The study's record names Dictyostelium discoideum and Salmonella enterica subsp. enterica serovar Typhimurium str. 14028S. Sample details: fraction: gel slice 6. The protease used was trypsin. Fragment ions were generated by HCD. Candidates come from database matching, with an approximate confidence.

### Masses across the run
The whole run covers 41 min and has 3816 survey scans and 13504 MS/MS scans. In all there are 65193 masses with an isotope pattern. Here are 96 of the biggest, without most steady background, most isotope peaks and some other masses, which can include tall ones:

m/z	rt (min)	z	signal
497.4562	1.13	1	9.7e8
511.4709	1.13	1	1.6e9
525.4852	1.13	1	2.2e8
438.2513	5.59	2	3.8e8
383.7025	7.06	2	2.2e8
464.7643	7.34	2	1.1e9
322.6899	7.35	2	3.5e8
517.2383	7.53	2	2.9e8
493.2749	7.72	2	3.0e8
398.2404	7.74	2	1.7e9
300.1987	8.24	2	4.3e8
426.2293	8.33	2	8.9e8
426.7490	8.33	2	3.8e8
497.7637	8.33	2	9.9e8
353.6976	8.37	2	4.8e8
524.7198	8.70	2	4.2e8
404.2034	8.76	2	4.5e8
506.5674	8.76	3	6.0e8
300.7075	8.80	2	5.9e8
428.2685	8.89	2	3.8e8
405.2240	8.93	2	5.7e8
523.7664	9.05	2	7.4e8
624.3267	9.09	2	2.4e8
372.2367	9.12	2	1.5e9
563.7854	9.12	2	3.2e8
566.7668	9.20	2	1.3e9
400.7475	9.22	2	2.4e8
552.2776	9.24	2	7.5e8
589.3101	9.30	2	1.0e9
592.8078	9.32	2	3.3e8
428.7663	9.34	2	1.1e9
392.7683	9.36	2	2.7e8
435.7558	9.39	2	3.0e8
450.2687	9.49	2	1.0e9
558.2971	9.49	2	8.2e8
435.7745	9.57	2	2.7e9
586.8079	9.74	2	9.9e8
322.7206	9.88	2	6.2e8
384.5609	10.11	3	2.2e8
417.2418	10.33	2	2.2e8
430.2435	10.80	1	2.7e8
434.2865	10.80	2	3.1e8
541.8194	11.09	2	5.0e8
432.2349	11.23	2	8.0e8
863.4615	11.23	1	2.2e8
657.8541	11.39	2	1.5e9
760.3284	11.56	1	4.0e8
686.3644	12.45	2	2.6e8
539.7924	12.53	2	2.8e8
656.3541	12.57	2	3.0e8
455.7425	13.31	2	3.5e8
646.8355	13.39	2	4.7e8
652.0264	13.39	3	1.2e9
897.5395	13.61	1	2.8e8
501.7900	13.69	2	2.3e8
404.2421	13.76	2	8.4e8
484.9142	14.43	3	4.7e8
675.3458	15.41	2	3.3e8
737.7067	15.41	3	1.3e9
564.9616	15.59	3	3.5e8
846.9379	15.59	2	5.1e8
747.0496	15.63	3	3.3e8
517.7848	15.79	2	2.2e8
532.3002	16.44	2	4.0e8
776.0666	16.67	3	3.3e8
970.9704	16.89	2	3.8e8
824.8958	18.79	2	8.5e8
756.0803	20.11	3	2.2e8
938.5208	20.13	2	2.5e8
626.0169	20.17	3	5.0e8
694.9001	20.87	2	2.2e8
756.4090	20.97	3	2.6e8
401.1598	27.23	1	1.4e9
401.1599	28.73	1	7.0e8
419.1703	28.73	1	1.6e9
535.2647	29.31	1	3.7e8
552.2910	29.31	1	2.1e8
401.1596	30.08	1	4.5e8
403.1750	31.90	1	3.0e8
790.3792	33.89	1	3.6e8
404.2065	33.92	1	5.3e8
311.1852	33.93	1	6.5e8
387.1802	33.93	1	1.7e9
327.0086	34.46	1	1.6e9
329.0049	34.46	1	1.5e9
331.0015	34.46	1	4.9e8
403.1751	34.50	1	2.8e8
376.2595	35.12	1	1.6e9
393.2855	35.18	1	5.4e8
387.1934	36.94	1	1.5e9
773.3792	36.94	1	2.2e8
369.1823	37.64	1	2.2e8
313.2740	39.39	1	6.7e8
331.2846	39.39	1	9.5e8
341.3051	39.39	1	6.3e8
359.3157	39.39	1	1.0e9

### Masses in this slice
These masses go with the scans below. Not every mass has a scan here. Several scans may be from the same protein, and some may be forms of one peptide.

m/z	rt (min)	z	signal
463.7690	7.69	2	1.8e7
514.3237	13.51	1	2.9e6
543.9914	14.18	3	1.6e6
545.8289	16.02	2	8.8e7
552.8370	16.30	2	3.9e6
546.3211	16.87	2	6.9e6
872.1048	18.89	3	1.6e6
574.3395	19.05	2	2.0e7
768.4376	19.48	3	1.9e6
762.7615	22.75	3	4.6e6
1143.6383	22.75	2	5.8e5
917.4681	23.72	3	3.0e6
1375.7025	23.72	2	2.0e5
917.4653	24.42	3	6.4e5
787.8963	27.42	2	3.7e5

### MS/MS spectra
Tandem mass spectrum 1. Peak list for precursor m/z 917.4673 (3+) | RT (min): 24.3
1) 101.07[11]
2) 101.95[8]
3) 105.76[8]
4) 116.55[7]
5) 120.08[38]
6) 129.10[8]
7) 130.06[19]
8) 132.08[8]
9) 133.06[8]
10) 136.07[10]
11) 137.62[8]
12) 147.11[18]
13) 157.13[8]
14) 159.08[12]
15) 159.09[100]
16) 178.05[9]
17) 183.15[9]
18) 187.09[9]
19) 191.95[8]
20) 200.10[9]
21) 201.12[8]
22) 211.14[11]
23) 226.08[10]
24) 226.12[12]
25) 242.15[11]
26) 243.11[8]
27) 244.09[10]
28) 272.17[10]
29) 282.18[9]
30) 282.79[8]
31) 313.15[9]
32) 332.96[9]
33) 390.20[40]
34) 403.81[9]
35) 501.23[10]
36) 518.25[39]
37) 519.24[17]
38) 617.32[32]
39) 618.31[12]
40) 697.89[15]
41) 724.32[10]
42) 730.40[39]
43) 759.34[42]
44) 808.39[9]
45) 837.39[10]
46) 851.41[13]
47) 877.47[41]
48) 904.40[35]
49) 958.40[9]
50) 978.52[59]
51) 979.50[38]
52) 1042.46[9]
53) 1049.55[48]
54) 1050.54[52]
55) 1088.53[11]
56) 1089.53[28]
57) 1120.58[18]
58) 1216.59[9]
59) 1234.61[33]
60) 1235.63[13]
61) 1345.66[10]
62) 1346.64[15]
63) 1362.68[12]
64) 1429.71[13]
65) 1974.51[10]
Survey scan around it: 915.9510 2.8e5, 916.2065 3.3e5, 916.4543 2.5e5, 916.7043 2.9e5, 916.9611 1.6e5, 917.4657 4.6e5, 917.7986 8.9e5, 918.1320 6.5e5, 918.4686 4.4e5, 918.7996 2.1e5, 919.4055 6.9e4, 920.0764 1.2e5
Proposed peptide: LAPAGSYNTNVWLQN(+0.98)AATFLVQGGEK - fair, 75%; or something else - speculative, 25%
Protein: Probable cycloartenol-C-24-methyltransferase 1 (smt1, Q54I98), if the peptide is right
Matched peaks: 159.09 -> immonium W | 978.52 -> y9+ | 1049.55 -> y10+ | 877.47 -> y8+ | 390.20 -> y4+ | 518.25 -> y5+ | 730.40 -> y7+ | 120.08 -> immonium F | 617.32 -> y6+ | 130.06 -> y2-NH3++ | 1120.58 -> y11+ | 147.11 -> y1+ | 1346.64 -> y13-NH3+ | 1235.63 -> y12+ | 618.31 -> y12++ | 226.12 -> int PAG | 1088.53 -> b11+ | 101.07 -> immonium Q | 242.15 -> int LQ | 501.23 -> y5-NH3+ | 244.09 -> int QN(+0.98) | 1345.66 -> y13-H2O+ | 136.07 -> immonium Y | 187.09 -> y4-NH3++ | 282.18 -> b3+ | 313.15 -> int PAGS | 157.13 -> a2+ | 243.11 -> int QGG | 129.10 -> y1-H2O+

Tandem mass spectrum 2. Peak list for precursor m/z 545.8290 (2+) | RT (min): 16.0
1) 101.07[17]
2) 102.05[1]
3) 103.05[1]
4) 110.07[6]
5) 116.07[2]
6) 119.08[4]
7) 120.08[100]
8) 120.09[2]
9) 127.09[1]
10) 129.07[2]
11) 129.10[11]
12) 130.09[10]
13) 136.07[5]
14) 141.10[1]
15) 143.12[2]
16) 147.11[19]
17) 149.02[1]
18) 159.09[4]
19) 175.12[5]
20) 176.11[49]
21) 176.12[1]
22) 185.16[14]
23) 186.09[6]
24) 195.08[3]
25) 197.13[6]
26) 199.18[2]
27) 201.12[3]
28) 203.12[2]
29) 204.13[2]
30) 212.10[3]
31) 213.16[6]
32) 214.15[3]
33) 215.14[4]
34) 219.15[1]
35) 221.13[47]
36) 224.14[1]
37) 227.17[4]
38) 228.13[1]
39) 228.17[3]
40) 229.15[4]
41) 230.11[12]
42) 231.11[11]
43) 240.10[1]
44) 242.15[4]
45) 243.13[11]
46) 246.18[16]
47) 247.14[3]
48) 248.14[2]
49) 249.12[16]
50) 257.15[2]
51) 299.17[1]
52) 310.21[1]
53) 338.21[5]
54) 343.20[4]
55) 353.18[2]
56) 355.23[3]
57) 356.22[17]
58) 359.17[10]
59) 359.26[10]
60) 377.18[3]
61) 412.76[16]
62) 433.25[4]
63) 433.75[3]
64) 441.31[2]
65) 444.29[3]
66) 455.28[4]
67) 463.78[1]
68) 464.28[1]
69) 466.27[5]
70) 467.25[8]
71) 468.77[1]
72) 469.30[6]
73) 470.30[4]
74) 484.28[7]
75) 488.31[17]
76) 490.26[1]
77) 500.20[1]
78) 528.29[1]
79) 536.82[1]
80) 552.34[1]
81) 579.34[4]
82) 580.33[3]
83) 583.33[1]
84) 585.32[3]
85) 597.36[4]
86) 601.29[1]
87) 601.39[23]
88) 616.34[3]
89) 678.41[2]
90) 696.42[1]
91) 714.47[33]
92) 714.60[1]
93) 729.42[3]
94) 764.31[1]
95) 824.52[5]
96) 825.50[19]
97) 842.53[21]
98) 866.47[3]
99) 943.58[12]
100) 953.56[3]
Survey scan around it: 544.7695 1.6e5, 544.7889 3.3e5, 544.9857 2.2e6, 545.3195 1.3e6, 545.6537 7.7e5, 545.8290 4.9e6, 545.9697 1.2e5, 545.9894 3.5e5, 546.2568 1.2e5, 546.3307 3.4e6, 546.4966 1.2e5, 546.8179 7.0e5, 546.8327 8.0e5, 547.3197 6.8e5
Proposed peptide: FTQLLEIVK - firm, 99%
Protein: Probable cycloartenol-C-24-methyltransferase 1 (smt1, Q54I98)
Matched peaks: 120.08 -> immonium F | 221.13 -> a2+ | 714.47 -> y6+ | 601.39 -> y5+ | 842.53 -> y7+ | 147.11 -> y1+ | 825.50 -> y7-NH3+ | 101.07 -> immonium Q | 356.22 -> int LLE | 488.31 -> y4+ | 412.76 -> y7-H2O++ | 246.18 -> y2+ | 249.12 -> b2+ | 185.16 -> int IV-CO | 943.58 -> y8+ | 230.11 -> int TQ | 231.11 -> b2-H2O+ | 243.13 -> int LE | 129.10 -> y1-H2O+ | 359.26 -> y3+ | 359.17 -> b3-H2O+ | 130.09 -> y1-NH3+ | 484.28 -> int QLLE | 213.16 -> int IV | 469.30 -> int LLEI | 338.21 -> int LLE-H2O | 824.52 -> y7-H2O+ | 227.17 -> int LL | 343.20 -> int TQL | 470.30 -> y4-H2O+ | 242.15 -> int QL | 455.28 -> int LEIV | 215.14 -> int LE-CO | 229.15 -> y2-NH3+ | 355.23 -> int QLL | 212.10 -> int TQ-H2O | 214.15 -> int QL-CO | 377.18 -> b3+ | 228.17 -> y2-H2O+ | 199.18 -> int LL-CO | 490.26 -> b4+ | 536.82 -> p-H2O++ | 102.05 -> immonium E | 463.78 -> y8-NH3++

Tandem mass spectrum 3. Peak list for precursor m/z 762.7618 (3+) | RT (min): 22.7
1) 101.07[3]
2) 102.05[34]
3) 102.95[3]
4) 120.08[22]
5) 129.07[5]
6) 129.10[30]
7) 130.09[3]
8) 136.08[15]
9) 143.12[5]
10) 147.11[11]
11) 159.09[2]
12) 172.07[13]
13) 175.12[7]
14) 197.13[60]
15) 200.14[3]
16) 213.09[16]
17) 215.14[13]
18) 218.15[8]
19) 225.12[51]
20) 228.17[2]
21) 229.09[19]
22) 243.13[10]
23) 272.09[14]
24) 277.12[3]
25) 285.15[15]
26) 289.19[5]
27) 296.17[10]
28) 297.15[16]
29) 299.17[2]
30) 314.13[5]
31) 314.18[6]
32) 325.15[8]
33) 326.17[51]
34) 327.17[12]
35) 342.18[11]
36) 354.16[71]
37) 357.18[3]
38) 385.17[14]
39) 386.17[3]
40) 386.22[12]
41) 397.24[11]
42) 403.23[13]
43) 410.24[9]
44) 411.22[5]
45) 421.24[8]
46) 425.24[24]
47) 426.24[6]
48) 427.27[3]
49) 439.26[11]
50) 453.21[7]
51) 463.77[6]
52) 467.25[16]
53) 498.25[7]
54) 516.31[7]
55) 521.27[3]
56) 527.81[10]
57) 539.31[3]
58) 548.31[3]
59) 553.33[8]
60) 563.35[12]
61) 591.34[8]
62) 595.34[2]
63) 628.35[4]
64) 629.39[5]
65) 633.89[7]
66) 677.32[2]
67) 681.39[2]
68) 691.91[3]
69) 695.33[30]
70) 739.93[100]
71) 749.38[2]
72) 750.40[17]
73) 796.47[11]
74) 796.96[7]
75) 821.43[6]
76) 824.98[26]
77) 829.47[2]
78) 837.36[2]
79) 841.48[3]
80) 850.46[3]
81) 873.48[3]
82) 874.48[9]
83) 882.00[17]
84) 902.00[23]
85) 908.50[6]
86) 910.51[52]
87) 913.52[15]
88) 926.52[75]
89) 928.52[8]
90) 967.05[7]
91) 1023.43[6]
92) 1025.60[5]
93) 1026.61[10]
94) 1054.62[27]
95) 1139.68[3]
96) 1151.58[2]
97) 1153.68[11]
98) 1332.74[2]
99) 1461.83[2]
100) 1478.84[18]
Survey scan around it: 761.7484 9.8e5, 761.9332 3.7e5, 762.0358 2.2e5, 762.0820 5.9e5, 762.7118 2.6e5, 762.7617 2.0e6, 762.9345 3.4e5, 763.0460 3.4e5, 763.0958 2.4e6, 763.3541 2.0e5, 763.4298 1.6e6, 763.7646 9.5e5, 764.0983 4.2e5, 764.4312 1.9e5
Proposed peptide: (-17.03)-QIELGNGLPDLVKPAEIINAAK - firm, 99%
Protein: Probable cycloartenol-C-24-methyltransferase 1 (smt1, Q54I98)
Matched peaks: 739.93 -> y14++ | 926.52 -> y9+ | 354.16 -> b3+ | 197.13 -> a2+ | 910.51 -> y18++ | 326.17 -> a3+ | 225.12 -> b2+ | 102.05 -> immonium E | 129.10 -> y1-H2O+ | 695.33 -> b7+ | 1054.62 -> y10+ | 824.98 -> y16++ | 425.24 -> int PDLV | 902.00 -> y18-NH3++ | 229.09 -> int GNG | 1478.84 -> y14+ | 882.00 -> y17++ | 467.25 -> b4+ | 213.09 -> int PD | 285.15 -> int LGN | 172.07 -> int GN | 403.23 -> y4+ | 215.14 -> int IE-CO | 796.47 -> y15++ | 342.18 -> int LGNG | 1153.68 -> y11+ | 147.11 -> y1+ | 243.13 -> int IE | 527.81 -> y10++ | 553.33 -> int PDLVK | 218.15 -> y2+ | 516.31 -> y5+ | 967.05 -> y19++ | 633.89 -> y12++ | 463.77 -> y9++ | 426.24 -> int KPAE | 289.19 -> y3+ | 629.39 -> y6+ | 411.22 -> int PAEI | 200.14 -> y2-H2O+ | 130.09 -> y1-NH3+ | 101.07 -> immonium Q | 299.17 -> int INA | 228.17 -> int VK | 1461.83 -> y14-NH3+ | 829.47 -> y8+ | 677.32 -> b7-H2O+

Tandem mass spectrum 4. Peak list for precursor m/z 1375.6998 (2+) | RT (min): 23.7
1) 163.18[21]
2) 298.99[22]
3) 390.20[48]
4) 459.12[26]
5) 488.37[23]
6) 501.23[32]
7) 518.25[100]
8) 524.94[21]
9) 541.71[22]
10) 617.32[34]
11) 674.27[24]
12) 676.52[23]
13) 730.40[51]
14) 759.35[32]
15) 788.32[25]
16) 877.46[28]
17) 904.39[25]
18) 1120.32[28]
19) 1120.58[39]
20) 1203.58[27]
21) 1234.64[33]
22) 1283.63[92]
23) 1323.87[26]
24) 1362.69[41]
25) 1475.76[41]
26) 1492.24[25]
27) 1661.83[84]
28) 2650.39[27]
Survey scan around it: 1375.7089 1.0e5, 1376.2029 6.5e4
Proposed peptide: LAPAGSYNTNVWLQNAATFLVQGGEK with an M+1 precursor - fair, 75%; or LAPAGSYN(+0.98)TNVWLQNAATFLVQGGEK - speculative, 10%; or LAPAGSYNTN(+0.98)VWLQNAATFLVQGGEK - speculative, 5%
The 1 Da shift has two readings: isotope or deamidation.
Protein: Probable cycloartenol-C-24-methyltransferase 1 (smt1, Q54I98)
Matched peaks for the leading candidate: 518.25 -> y5+ | 1661.83 -> y15+ | 730.40 -> y7+ | 390.20 -> y4+ | 1362.69 -> y13+ | 1475.76 -> y14+ | 1120.58 -> y11+ | 617.32 -> y6+ | 1234.64 -> y12+ | 501.23 -> y5-NH3+ | 877.46 -> y8+

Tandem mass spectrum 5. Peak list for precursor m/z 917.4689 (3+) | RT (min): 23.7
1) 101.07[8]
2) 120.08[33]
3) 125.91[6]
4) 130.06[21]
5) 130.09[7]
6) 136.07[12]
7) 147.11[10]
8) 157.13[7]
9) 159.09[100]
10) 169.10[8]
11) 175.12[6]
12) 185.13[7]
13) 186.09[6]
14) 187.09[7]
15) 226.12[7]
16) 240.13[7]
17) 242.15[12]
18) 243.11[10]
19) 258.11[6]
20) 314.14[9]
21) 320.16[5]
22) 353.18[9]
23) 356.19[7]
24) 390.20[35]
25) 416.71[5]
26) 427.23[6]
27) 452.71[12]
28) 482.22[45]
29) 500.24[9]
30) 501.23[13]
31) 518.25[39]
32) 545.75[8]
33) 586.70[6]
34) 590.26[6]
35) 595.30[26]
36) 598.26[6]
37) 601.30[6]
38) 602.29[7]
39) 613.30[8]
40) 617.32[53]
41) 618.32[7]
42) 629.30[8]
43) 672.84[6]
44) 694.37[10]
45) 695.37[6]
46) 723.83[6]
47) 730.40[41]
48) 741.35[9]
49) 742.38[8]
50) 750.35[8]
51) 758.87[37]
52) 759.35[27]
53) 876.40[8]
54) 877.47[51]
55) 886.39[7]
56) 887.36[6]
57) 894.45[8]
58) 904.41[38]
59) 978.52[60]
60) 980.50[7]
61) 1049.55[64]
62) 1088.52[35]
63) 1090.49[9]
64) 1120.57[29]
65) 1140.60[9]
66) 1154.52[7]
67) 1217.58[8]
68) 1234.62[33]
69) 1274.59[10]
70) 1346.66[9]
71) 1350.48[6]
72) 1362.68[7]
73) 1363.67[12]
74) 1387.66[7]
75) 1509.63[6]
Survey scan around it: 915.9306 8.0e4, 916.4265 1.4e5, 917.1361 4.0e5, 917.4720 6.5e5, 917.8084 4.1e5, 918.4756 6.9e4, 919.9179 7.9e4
Proposed peptide: LAPAGSYNTNVWLQNAATFLVQGGEK with an M+1 precursor - fair, 80%; or LAPAGSYNTNVWLQ(+0.98)NAATFLVQGGEK - speculative, 10%
The 1 Da shift has two readings: isotope or deamidation.
Protein: Probable cycloartenol-C-24-methyltransferase 1 (smt1, Q54I98)
Matched peaks for the leading candidate: 159.09 -> immonium W | 1049.55 -> y10+ | 978.52 -> y9+ | 617.32 -> y6+ | 877.47 -> y8+ | 730.40 -> y7+ | 518.25 -> y5+ | 390.20 -> y4+ | 1088.52 -> b11+ | 120.08 -> immonium F | 1234.62 -> y12+ | 130.06 -> y2-NH3++ | 501.23 -> y5-NH3+ | 136.07 -> immonium Y | 242.15 -> int LQ | 243.11 -> int QN | 147.11 -> y1+ | 500.24 -> y5-H2O+ | 314.14 -> int QNA | 169.10 -> int AP | 101.07 -> immonium Q | 185.13 -> b2+ | 1362.68 -> y13+ | 187.09 -> y4-NH3++ | 157.13 -> a2+ | 240.13 -> int APA | 226.12 -> int PAG | 356.19 -> int LQN | 130.09 -> y1-NH3+ | 672.84 -> y13-H2O++ | 590.26 -> int PAGSYN | 186.09 -> int NA | 427.23 -> int LQNA | 320.16 -> int ATF

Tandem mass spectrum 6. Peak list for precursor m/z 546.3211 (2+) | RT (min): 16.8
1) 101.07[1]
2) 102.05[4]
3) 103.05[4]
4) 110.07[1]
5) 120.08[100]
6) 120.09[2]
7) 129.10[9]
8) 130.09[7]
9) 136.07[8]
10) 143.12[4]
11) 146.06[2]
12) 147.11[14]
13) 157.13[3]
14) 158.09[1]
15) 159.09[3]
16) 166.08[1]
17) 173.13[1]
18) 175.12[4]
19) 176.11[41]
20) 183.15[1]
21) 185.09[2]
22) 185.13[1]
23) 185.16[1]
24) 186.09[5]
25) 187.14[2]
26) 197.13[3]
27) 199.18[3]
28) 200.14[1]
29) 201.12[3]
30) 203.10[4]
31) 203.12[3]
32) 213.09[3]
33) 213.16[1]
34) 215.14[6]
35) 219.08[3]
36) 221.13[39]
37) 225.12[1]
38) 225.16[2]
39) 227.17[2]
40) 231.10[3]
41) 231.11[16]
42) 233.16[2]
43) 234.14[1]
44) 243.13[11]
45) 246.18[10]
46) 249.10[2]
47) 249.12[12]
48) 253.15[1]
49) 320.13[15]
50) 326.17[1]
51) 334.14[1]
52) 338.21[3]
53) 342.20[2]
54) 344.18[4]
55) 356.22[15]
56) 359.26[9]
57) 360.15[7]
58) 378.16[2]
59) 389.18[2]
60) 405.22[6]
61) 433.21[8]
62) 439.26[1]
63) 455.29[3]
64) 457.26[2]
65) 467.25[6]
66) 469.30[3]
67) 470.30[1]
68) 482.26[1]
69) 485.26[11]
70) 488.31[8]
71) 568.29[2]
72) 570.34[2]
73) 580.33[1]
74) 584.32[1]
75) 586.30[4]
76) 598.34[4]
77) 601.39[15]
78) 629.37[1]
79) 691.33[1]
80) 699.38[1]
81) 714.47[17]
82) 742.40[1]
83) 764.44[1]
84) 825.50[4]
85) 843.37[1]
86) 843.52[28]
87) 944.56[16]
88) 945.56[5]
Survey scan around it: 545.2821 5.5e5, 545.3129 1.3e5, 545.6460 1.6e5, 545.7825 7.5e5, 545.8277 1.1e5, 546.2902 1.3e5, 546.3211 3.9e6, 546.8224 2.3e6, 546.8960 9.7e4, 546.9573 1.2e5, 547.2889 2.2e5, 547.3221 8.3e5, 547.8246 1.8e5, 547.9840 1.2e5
Against scan 2, this peptide measures about 0.98 Da heavier. Recurring here: that scan's b2+, y1+, y2+, y3+, y4+, y5+ and y6+. Moved by the same mass: that scan's b3+ to 378.16, y7+ to 843.52, y8+ to 944.56.
Proposed peptide: FTQ(+0.98)LLEIVK - firm, 99%
Protein: Probable cycloartenol-C-24-methyltransferase 1 (smt1, Q54I98)
Matched peaks: 120.08 -> immonium F | 221.13 -> a2+ | 843.52 -> y7+ | 714.47 -> y6+ | 944.56 -> y8+ | 231.11 -> b2-H2O+ | 601.39 -> y5+ | 356.22 -> int Q(+0.98)LL | 147.11 -> y1+ | 249.12 -> b2+ | 485.26 -> int Q(+0.98)LLE | 243.13 -> int Q(+0.98)L | 246.18 -> y2+ | 129.10 -> y1-H2O+ | 359.26 -> y3+ | 488.31 -> y4+ | 130.09 -> y1-NH3+ | 360.15 -> b3-H2O+ | 215.14 -> int Q(+0.98)L-CO | 344.18 -> int TQ(+0.98)L | 102.05 -> immonium E | 203.10 -> int TQ(+0.98)-CO | 825.50 -> y7-H2O+ | 469.30 -> int LLEI | 455.29 -> int LEIV | 199.18 -> int LL-CO | 213.09 -> int TQ(+0.98)-H2O | 231.10 -> int TQ(+0.98) | 342.20 -> int EIV | 378.16 -> b3+ | 227.17 -> int LL | 470.30 -> y4-H2O+ | 185.16 -> int IV-CO | 213.16 -> int IV | 326.17 -> int TQ(+0.98)L-H2O

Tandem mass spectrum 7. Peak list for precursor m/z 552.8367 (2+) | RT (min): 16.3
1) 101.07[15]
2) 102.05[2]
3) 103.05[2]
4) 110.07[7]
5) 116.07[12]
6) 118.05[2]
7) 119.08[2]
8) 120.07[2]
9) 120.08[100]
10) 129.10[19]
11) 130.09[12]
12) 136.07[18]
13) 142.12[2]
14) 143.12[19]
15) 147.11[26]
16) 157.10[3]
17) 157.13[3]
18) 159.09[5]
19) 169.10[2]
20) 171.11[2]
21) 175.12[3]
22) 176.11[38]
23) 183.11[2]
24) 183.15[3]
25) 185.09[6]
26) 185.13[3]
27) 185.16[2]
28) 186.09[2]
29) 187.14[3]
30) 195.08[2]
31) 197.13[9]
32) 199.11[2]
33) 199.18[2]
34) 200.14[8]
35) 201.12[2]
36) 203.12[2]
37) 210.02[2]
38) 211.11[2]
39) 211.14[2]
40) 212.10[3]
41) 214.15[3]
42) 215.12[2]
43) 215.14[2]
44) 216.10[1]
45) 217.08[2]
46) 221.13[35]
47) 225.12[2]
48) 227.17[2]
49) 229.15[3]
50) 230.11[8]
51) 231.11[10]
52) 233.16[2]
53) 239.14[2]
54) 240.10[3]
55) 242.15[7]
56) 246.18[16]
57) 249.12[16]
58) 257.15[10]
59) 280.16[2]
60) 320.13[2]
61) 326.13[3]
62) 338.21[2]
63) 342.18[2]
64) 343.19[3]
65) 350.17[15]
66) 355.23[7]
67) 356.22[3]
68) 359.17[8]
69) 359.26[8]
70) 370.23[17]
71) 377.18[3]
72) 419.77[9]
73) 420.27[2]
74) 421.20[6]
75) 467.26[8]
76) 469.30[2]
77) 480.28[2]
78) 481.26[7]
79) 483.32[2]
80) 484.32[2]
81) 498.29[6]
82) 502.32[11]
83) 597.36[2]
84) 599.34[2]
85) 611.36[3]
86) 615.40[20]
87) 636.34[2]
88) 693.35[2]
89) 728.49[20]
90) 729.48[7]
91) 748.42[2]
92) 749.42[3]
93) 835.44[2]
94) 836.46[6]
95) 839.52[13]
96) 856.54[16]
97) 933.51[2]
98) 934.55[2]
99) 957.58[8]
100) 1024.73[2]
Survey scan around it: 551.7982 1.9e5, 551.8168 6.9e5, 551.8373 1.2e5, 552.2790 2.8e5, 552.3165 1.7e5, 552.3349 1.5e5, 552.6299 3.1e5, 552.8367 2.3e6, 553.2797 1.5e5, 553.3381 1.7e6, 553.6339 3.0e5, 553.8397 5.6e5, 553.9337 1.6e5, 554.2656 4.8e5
Relative to scan 2, the neutral mass is about 14.02 Da heavier. Shared peaks include scan 2's b2+, b3+, y1+, y2+ and y3+. Moved by the same mass: scan 2's y4+ to 502.32, y5+ to 615.40, y6+ to 728.49, y7+ to 856.54, y8+ to 957.58.
Proposed peptide: FTQLLE(+14.02)IVK - good, 90%
Protein: Probable cycloartenol-C-24-methyltransferase 1 (smt1, Q54I98)
Matched peaks: 120.08 -> immonium F | 221.13 -> a2+ | 147.11 -> y1+ | 615.40 -> y5+ | 728.49 -> y6+ | 129.10 -> y1-H2O+ | 370.23 -> int LLE(+14.02) | 246.18 -> y2+ | 856.54 -> y7+ | 249.12 -> b2+ | 101.07 -> immonium Q | 839.52 -> y7-NH3+ | 130.09 -> y1-NH3+ | 502.32 -> y4+ | 257.15 -> int LE(+14.02) | 231.11 -> b2-H2O+ | 419.77 -> y7-H2O++ | 359.17 -> b3-H2O+ | 957.58 -> y8+ | 359.26 -> y3+ | 230.11 -> int TQ | 242.15 -> int QL | 355.23 -> int QLL | 498.29 -> int QLLE(+14.02) | 212.10 -> int TQ-H2O | 343.19 -> int TQL | 214.15 -> int QL-CO | 377.18 -> b3+ | 229.15 -> y2-NH3+ | 227.17 -> int LL | 239.14 -> int LE(+14.02)-H2O | 469.30 -> int LE(+14.02)IV | 484.32 -> y4-H2O+ | 420.27 -> y7-NH3++ | 199.18 -> int LL-CO | 483.32 -> int LLE(+14.02)I

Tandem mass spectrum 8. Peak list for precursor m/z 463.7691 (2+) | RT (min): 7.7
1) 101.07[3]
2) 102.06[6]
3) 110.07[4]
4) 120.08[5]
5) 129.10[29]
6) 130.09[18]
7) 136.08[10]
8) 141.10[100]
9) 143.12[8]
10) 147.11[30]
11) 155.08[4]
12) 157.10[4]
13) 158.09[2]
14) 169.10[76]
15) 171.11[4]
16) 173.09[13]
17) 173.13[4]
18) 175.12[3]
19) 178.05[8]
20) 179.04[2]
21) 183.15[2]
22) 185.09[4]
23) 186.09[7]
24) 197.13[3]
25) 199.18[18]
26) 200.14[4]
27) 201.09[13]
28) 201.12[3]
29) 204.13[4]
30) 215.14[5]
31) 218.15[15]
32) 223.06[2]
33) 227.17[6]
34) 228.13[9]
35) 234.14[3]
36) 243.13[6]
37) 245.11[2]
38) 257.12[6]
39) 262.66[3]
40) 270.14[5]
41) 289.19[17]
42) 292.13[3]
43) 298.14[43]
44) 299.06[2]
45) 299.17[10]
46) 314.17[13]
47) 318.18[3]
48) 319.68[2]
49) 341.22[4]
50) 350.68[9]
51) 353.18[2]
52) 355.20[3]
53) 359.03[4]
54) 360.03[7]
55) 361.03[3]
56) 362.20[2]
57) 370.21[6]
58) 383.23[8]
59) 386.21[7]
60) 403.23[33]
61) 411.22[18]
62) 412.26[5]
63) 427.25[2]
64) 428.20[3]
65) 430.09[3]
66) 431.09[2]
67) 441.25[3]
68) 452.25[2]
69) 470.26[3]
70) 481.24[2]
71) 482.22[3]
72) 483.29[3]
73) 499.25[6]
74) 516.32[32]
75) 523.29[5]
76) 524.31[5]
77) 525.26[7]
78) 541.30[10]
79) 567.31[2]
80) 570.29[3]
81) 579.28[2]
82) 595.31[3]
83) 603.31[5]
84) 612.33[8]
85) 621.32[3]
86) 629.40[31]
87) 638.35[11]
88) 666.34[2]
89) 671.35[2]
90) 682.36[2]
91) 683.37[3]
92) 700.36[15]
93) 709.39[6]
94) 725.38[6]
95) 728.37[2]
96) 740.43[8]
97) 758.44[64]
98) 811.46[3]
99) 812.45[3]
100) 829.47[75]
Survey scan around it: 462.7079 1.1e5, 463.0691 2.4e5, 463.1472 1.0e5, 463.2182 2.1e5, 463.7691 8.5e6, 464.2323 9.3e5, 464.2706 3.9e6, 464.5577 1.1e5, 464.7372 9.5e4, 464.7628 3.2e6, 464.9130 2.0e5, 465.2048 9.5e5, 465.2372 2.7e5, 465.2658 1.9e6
Relative to scan 3, this peptide measures about 1359.74 Da lighter. The peaks in common include that scan's y1+, y2+, y3+, y4+, y6+ and y8+.
Proposed peptide: PAEIINAAK - firm, 99%
Protein: Probable cycloartenol-C-24-methyltransferase 1 (smt1, Q54I98)
Matched peaks: 141.10 -> a2+ | 169.10 -> b2+ | 829.47 -> y8+ | 758.44 -> y7+ | 298.14 -> b3+ | 403.23 -> y4+ | 629.40 -> y6+ | 147.11 -> y1+ | 129.10 -> y1-H2O+ | 411.22 -> b4+ | 130.09 -> y1-NH3+ | 199.18 -> int II-CO | 289.19 -> y3+ | 218.15 -> y2+ | 201.09 -> int AE | 173.09 -> int AE-CO | 314.17 -> int AEI | 638.35 -> b6+ | 299.17 -> int INA | 228.13 -> int IN | 383.23 -> a4+ | 740.43 -> y7-H2O+ | 386.21 -> y4-NH3+ | 186.09 -> int NA | 227.17 -> int II | 709.39 -> b7+ | 243.13 -> int EI | 370.21 -> int INAA | 102.06 -> immonium E | 257.12 -> int NAA | 524.31 -> b5+ | 215.14 -> int EI-CO | 270.14 -> a3+ | 200.14 -> y2-H2O+ | 341.22 -> int IIN | 621.32 -> b6-NH3+ | 812.45 -> y8-NH3+ | 201.12 -> y2-NH3+ | 470.26 -> int EIIN | 811.46 -> y8-H2O+ | 427.25 -> int AEII | 158.09 -> int NA-CO

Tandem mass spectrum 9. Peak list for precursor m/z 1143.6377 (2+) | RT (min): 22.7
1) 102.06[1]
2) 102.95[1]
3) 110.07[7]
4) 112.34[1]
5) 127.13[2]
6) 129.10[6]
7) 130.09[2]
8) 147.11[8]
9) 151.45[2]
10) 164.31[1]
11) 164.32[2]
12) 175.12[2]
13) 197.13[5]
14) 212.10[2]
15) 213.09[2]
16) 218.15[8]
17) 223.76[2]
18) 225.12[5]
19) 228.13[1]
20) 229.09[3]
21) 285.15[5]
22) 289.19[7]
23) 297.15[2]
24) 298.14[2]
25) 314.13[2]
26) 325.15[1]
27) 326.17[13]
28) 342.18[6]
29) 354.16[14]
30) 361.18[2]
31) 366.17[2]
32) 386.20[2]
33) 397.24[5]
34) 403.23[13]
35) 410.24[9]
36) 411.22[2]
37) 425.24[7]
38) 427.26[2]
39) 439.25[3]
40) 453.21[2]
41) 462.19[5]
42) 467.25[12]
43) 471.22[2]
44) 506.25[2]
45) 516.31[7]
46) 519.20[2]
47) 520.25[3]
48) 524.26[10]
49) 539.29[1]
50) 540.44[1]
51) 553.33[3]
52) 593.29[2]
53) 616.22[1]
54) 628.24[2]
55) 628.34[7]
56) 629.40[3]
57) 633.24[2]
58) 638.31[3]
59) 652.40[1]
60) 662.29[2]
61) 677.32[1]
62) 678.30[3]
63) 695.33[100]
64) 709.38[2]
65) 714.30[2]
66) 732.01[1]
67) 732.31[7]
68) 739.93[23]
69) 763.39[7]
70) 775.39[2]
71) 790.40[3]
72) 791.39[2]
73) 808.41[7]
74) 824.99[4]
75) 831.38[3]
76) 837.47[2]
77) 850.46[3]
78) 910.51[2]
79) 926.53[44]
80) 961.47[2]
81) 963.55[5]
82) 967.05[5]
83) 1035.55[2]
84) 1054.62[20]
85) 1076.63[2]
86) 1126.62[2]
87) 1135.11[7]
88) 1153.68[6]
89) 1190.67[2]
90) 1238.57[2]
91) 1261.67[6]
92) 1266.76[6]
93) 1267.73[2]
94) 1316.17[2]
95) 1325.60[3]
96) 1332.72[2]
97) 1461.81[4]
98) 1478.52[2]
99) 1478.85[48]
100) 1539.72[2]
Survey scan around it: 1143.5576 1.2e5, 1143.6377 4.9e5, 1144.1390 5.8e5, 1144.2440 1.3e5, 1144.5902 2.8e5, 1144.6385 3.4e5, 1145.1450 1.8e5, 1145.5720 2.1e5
Same neutral mass as scan 3, in a different charge state and at about the same time. Shared peaks include scan 3's y9+, y10+, y11+, y14+, y14++, y16++, y18++ and y19++.
Proposed peptide: (-17.03)-QIELGNGLPDLVKPAEIINAAK - firm, 99%
Protein: Probable cycloartenol-C-24-methyltransferase 1 (smt1, Q54I98)
Matched peaks: 695.33 -> b7+ | 1478.85 -> y14+ | 926.53 -> y9+ | 739.93 -> y14++ | 1054.62 -> y10+ | 354.16 -> b3+ | 403.23 -> y4+ | 326.17 -> a3+ | 467.25 -> b4+ | 524.26 -> b5+ | 147.11 -> y1+ | 218.15 -> y2+ | 808.41 -> b8+ | 425.24 -> int PDLV | 289.19 -> y3+ | 1135.11 -> p-NH3++ | 516.31 -> y5+ | 129.10 -> y1-H2O+ | 1266.76 -> y12+ | 1153.68 -> y11+ | 342.18 -> int LGNG | 225.12 -> b2+ | 197.13 -> a2+ | 285.15 -> int LGN | 967.05 -> y19++ | 824.99 -> y16++ | 1461.81 -> y14-NH3+ | 553.33 -> int PDLVK | 439.25 -> a4+ | 678.30 -> b7-NH3+ | 790.40 -> b8-H2O+ | 629.40 -> y6+ | 229.09 -> int GNG | 638.31 -> b6+ | 791.39 -> b8-NH3+ | 130.09 -> y1-NH3+ | 213.09 -> int PD | 506.25 -> b5-H2O+ | 411.22 -> int PAEI | 910.51 -> y18++ | 298.14 -> int PAE | 386.20 -> y4-NH3+ | 228.13 -> int IN | 677.32 -> b7-H2O+ | 102.06 -> immonium E

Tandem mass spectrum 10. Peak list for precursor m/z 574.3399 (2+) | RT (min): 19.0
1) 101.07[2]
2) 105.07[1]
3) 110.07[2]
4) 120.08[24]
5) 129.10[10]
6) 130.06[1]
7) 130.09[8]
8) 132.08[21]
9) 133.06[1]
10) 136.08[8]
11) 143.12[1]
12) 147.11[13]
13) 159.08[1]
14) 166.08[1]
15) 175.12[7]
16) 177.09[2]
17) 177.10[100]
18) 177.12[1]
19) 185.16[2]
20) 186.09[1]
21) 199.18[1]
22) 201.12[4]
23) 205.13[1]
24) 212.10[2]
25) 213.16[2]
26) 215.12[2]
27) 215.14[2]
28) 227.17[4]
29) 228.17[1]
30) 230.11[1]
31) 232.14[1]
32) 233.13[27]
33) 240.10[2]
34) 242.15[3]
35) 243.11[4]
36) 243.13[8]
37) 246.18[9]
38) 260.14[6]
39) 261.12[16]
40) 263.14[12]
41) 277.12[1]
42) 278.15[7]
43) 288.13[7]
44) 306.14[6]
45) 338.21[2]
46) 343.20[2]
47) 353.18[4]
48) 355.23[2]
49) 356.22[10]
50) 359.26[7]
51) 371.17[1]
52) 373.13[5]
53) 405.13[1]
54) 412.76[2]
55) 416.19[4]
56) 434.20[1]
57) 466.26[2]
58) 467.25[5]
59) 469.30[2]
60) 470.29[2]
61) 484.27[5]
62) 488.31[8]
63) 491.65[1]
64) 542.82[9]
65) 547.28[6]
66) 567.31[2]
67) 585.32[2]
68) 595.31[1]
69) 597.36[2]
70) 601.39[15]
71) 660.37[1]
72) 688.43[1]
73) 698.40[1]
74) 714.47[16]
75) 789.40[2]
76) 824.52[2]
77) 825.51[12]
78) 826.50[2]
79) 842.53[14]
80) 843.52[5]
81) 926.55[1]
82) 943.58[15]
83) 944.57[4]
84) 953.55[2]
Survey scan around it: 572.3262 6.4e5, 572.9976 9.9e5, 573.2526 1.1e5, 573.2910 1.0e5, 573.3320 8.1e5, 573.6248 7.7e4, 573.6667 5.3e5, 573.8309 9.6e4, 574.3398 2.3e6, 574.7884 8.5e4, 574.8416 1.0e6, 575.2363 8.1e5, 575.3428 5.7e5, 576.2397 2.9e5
Against scan 2, the neutral mass is about 57.02 Da heavier. Recurring here: that scan's y1+, y2+, y3+, y4+, y5+, y6+, y7+ and y8+. Moved by the same mass: that scan's b2+ to 306.14, b3+ to 434.20, b4+ to 547.28.
Proposed peptide: (+57.02)-FTQLLEIVK - good, 85%; or something else - speculative, 15%
Protein: Probable cycloartenol-C-24-methyltransferase 1 (smt1, Q54I98)
Matched peaks: 177.10 -> a1+ | 120.08 -> immonium F | 714.47 -> y6+ | 601.39 -> y5+ | 943.58 -> y8+ | 842.53 -> y7+ | 147.11 -> y1+ | 825.51 -> y7-NH3+ | 356.22 -> int LLE | 129.10 -> y1-H2O+ | 246.18 -> y2+ | 130.09 -> y1-NH3+ | 243.13 -> int LE | 488.31 -> y4+ | 288.13 -> b2-H2O+ | 278.15 -> a2+ | 359.26 -> y3+ | 306.14 -> b2+ | 547.28 -> b4+ | 484.27 -> int QLLE | 416.19 -> b3-H2O+ | 227.17 -> int LL | 242.15 -> int QL | 185.16 -> int IV-CO | 469.30 -> int LLEI | 215.14 -> int LE-CO | 824.52 -> y7-H2O+ | 101.07 -> immonium Q | 343.20 -> int TQL | 212.10 -> int TQ-H2O | 338.21 -> int LLE-H2O | 213.16 -> int IV | 470.29 -> y4-H2O+ | 355.23 -> int QLL | 412.76 -> y7-H2O++ | 230.11 -> int TQ | 434.20 -> b3+ | 660.37 -> b5+ | 199.18 -> int LL-CO | 926.55 -> y8-NH3+ | 228.17 -> y2-H2O+

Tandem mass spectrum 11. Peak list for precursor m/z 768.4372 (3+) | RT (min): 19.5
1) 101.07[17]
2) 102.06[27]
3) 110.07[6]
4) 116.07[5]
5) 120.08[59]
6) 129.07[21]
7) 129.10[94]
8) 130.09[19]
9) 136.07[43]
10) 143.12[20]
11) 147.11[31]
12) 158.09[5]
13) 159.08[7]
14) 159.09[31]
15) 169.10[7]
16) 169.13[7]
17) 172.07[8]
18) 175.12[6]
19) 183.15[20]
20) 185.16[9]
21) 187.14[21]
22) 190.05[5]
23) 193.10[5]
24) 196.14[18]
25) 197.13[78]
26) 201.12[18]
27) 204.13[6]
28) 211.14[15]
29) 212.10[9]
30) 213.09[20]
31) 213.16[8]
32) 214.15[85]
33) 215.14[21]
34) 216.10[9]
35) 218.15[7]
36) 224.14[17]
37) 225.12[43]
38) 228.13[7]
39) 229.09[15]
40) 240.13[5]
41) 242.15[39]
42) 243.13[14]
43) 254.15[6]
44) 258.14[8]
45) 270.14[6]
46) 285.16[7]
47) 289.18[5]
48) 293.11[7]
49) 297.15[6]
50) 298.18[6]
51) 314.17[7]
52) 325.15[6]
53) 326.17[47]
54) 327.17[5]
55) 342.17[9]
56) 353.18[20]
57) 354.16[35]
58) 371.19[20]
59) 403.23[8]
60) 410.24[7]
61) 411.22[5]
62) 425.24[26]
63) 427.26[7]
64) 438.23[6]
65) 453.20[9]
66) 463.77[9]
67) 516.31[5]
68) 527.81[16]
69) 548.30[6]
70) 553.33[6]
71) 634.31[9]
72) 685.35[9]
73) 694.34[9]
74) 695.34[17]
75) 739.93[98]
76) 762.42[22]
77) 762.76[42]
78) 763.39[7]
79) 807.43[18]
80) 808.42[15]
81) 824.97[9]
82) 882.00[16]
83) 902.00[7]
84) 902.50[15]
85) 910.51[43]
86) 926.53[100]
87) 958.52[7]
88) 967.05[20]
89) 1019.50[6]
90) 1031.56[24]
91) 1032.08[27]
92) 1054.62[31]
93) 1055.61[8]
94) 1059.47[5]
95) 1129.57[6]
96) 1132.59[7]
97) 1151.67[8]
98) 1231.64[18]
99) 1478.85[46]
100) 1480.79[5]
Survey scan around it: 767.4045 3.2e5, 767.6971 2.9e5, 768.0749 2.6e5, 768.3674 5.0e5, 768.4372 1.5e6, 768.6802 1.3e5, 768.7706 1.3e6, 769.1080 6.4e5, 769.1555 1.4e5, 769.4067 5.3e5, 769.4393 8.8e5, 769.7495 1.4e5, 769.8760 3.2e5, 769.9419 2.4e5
Compared with scan 3, the neutral mass is about 17.03 Da heavier. The peaks in common include that scan's y10+, y10++, y14+, y14++, y16++, y17++, y18++ and y19++. Moved by the same mass: that scan's b2+ to 242.15, b3+ to 371.19.
Proposed peptide: QIELGNGLPDLVKPAEIINAAK - firm, 99%
Protein: Probable cycloartenol-C-24-methyltransferase 1 (smt1, Q54I98)
Matched peaks: 926.53 -> y9+ | 739.93 -> y14++ | 129.10 -> y1-H2O+ | 214.15 -> a2+ | 326.17 -> int LPD | 1478.85 -> y14+ | 225.12 -> b2-NH3+ | 910.51 -> y18++ | 762.76 -> p-NH3+++ | 242.15 -> b2+ | 354.16 -> b3-NH3+ | 147.11 -> y1+ | 1054.62 -> y10+ | 102.06 -> immonium E | 425.24 -> int PDLV | 1031.56 -> y20++ | 762.42 -> p-H2O+++ | 215.14 -> int IE-CO | 967.05 -> y19++ | 183.15 -> int LP-CO | 353.18 -> b3-H2O+ | 213.09 -> int PD | 371.19 -> b3+ | 130.09 -> y1-NH3+ | 201.12 -> y2-NH3+ | 807.43 -> b8-H2O+ | 224.14 -> b2-H2O+ | 101.07 -> a1+ | 695.34 -> b7-NH3+ | 882.00 -> y17++ | 527.81 -> y10++ | 229.09 -> int GNG | 902.50 -> y18-NH3++ isotope | 211.14 -> int LP | 808.42 -> b8-NH3+ | 243.13 -> int IE | 463.77 -> y9++ | 694.34 -> b7-H2O+ | 342.17 -> int LGNG | 185.16 -> int LV-CO | 824.97 -> y16++ | 403.23 -> y4+ | 213.16 -> int LV | 172.07 -> int GN | 228.13 -> int IN | 1132.59 -> b11-H2O+ | 902.00 -> y18-NH3++ | 285.16 -> int LGN | 169.10 -> int PA | 218.15 -> y2+ | 553.33 -> int PDLVK | 1019.50 -> b10-H2O+ | 289.18 -> y3+ | 516.31 -> y5+ | 411.22 -> int PAEI

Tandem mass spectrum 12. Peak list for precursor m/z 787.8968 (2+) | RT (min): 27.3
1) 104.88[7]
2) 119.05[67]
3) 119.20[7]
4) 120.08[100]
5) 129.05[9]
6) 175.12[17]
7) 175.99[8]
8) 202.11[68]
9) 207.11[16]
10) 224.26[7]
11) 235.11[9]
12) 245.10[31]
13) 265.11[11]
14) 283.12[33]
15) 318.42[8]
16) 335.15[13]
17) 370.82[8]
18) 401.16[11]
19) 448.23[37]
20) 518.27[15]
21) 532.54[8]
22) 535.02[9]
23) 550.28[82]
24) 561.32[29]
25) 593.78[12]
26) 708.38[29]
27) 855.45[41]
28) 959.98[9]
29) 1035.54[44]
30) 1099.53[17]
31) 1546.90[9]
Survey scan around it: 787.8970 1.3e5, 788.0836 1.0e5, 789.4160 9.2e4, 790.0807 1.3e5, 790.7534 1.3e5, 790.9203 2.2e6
Proposed peptide: QIFSPM(+15.99)FFLLC(+57.02)R - firm, 99%
Protein: Probable cycloartenol-C-24-methyltransferase 1 (smt1, Q54I98)
Matched peaks: 120.08 -> immonium F | 550.28 -> y8++ | 1035.54 -> y8-CH4SO+ | 855.45 -> y6+ | 448.23 -> y3+ | 245.10 -> int PM(+15.99) | 561.32 -> y4+ | 708.38 -> y5+ | 1099.53 -> y8+ | 175.12 -> y1+ | 207.11 -> int FS-CO | 518.27 -> y8-CH4SO++ | 335.15 -> y2+ | 593.78 -> y9++ | 235.11 -> int FS

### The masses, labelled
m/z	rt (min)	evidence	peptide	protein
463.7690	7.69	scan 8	PAEIINAAK	smt1
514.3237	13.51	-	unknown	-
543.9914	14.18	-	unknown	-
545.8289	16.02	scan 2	FTQLLEIVK	smt1
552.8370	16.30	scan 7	FTQLLE(+14.02)IVK	smt1
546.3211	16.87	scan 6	FTQ(+0.98)LLEIVK	smt1
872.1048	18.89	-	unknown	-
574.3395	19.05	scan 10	(+57.02)-FTQLLEIVK	smt1
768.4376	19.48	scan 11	QIELGNGLPDLVKPAEIINAAK	smt1
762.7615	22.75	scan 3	(-17.03)-QIELGNGLPDLVKPAEIINAAK	smt1
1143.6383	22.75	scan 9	(-17.03)-QIELGNGLPDLVKPAEIINAAK	smt1
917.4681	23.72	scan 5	LAPAGSYNTNVWLQNAATFLVQGGEK with an M+1 precursor (uncertain)	smt1
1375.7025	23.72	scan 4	LAPAGSYNTNVWLQNAATFLVQGGEK with an M+1 precursor (uncertain)	smt1
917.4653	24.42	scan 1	LAPAGSYNTNVWLQN(+0.98)AATFLVQGGEK (uncertain)	smt1, if the peptide is right
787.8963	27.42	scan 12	QIFSPM(+15.99)FFLLC(+57.02)R	smt1

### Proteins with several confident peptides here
- Scans 2, 3, 4, 5, 6, 7, 8, 9, 10, 11 and 12: 5 peptides of Probable cycloartenol-C-24-methyltransferase 1 (smt1, Q54I98). These scans cover residues 236-257 and 303-349 of its 354 residues. Scan 1 may belong here too.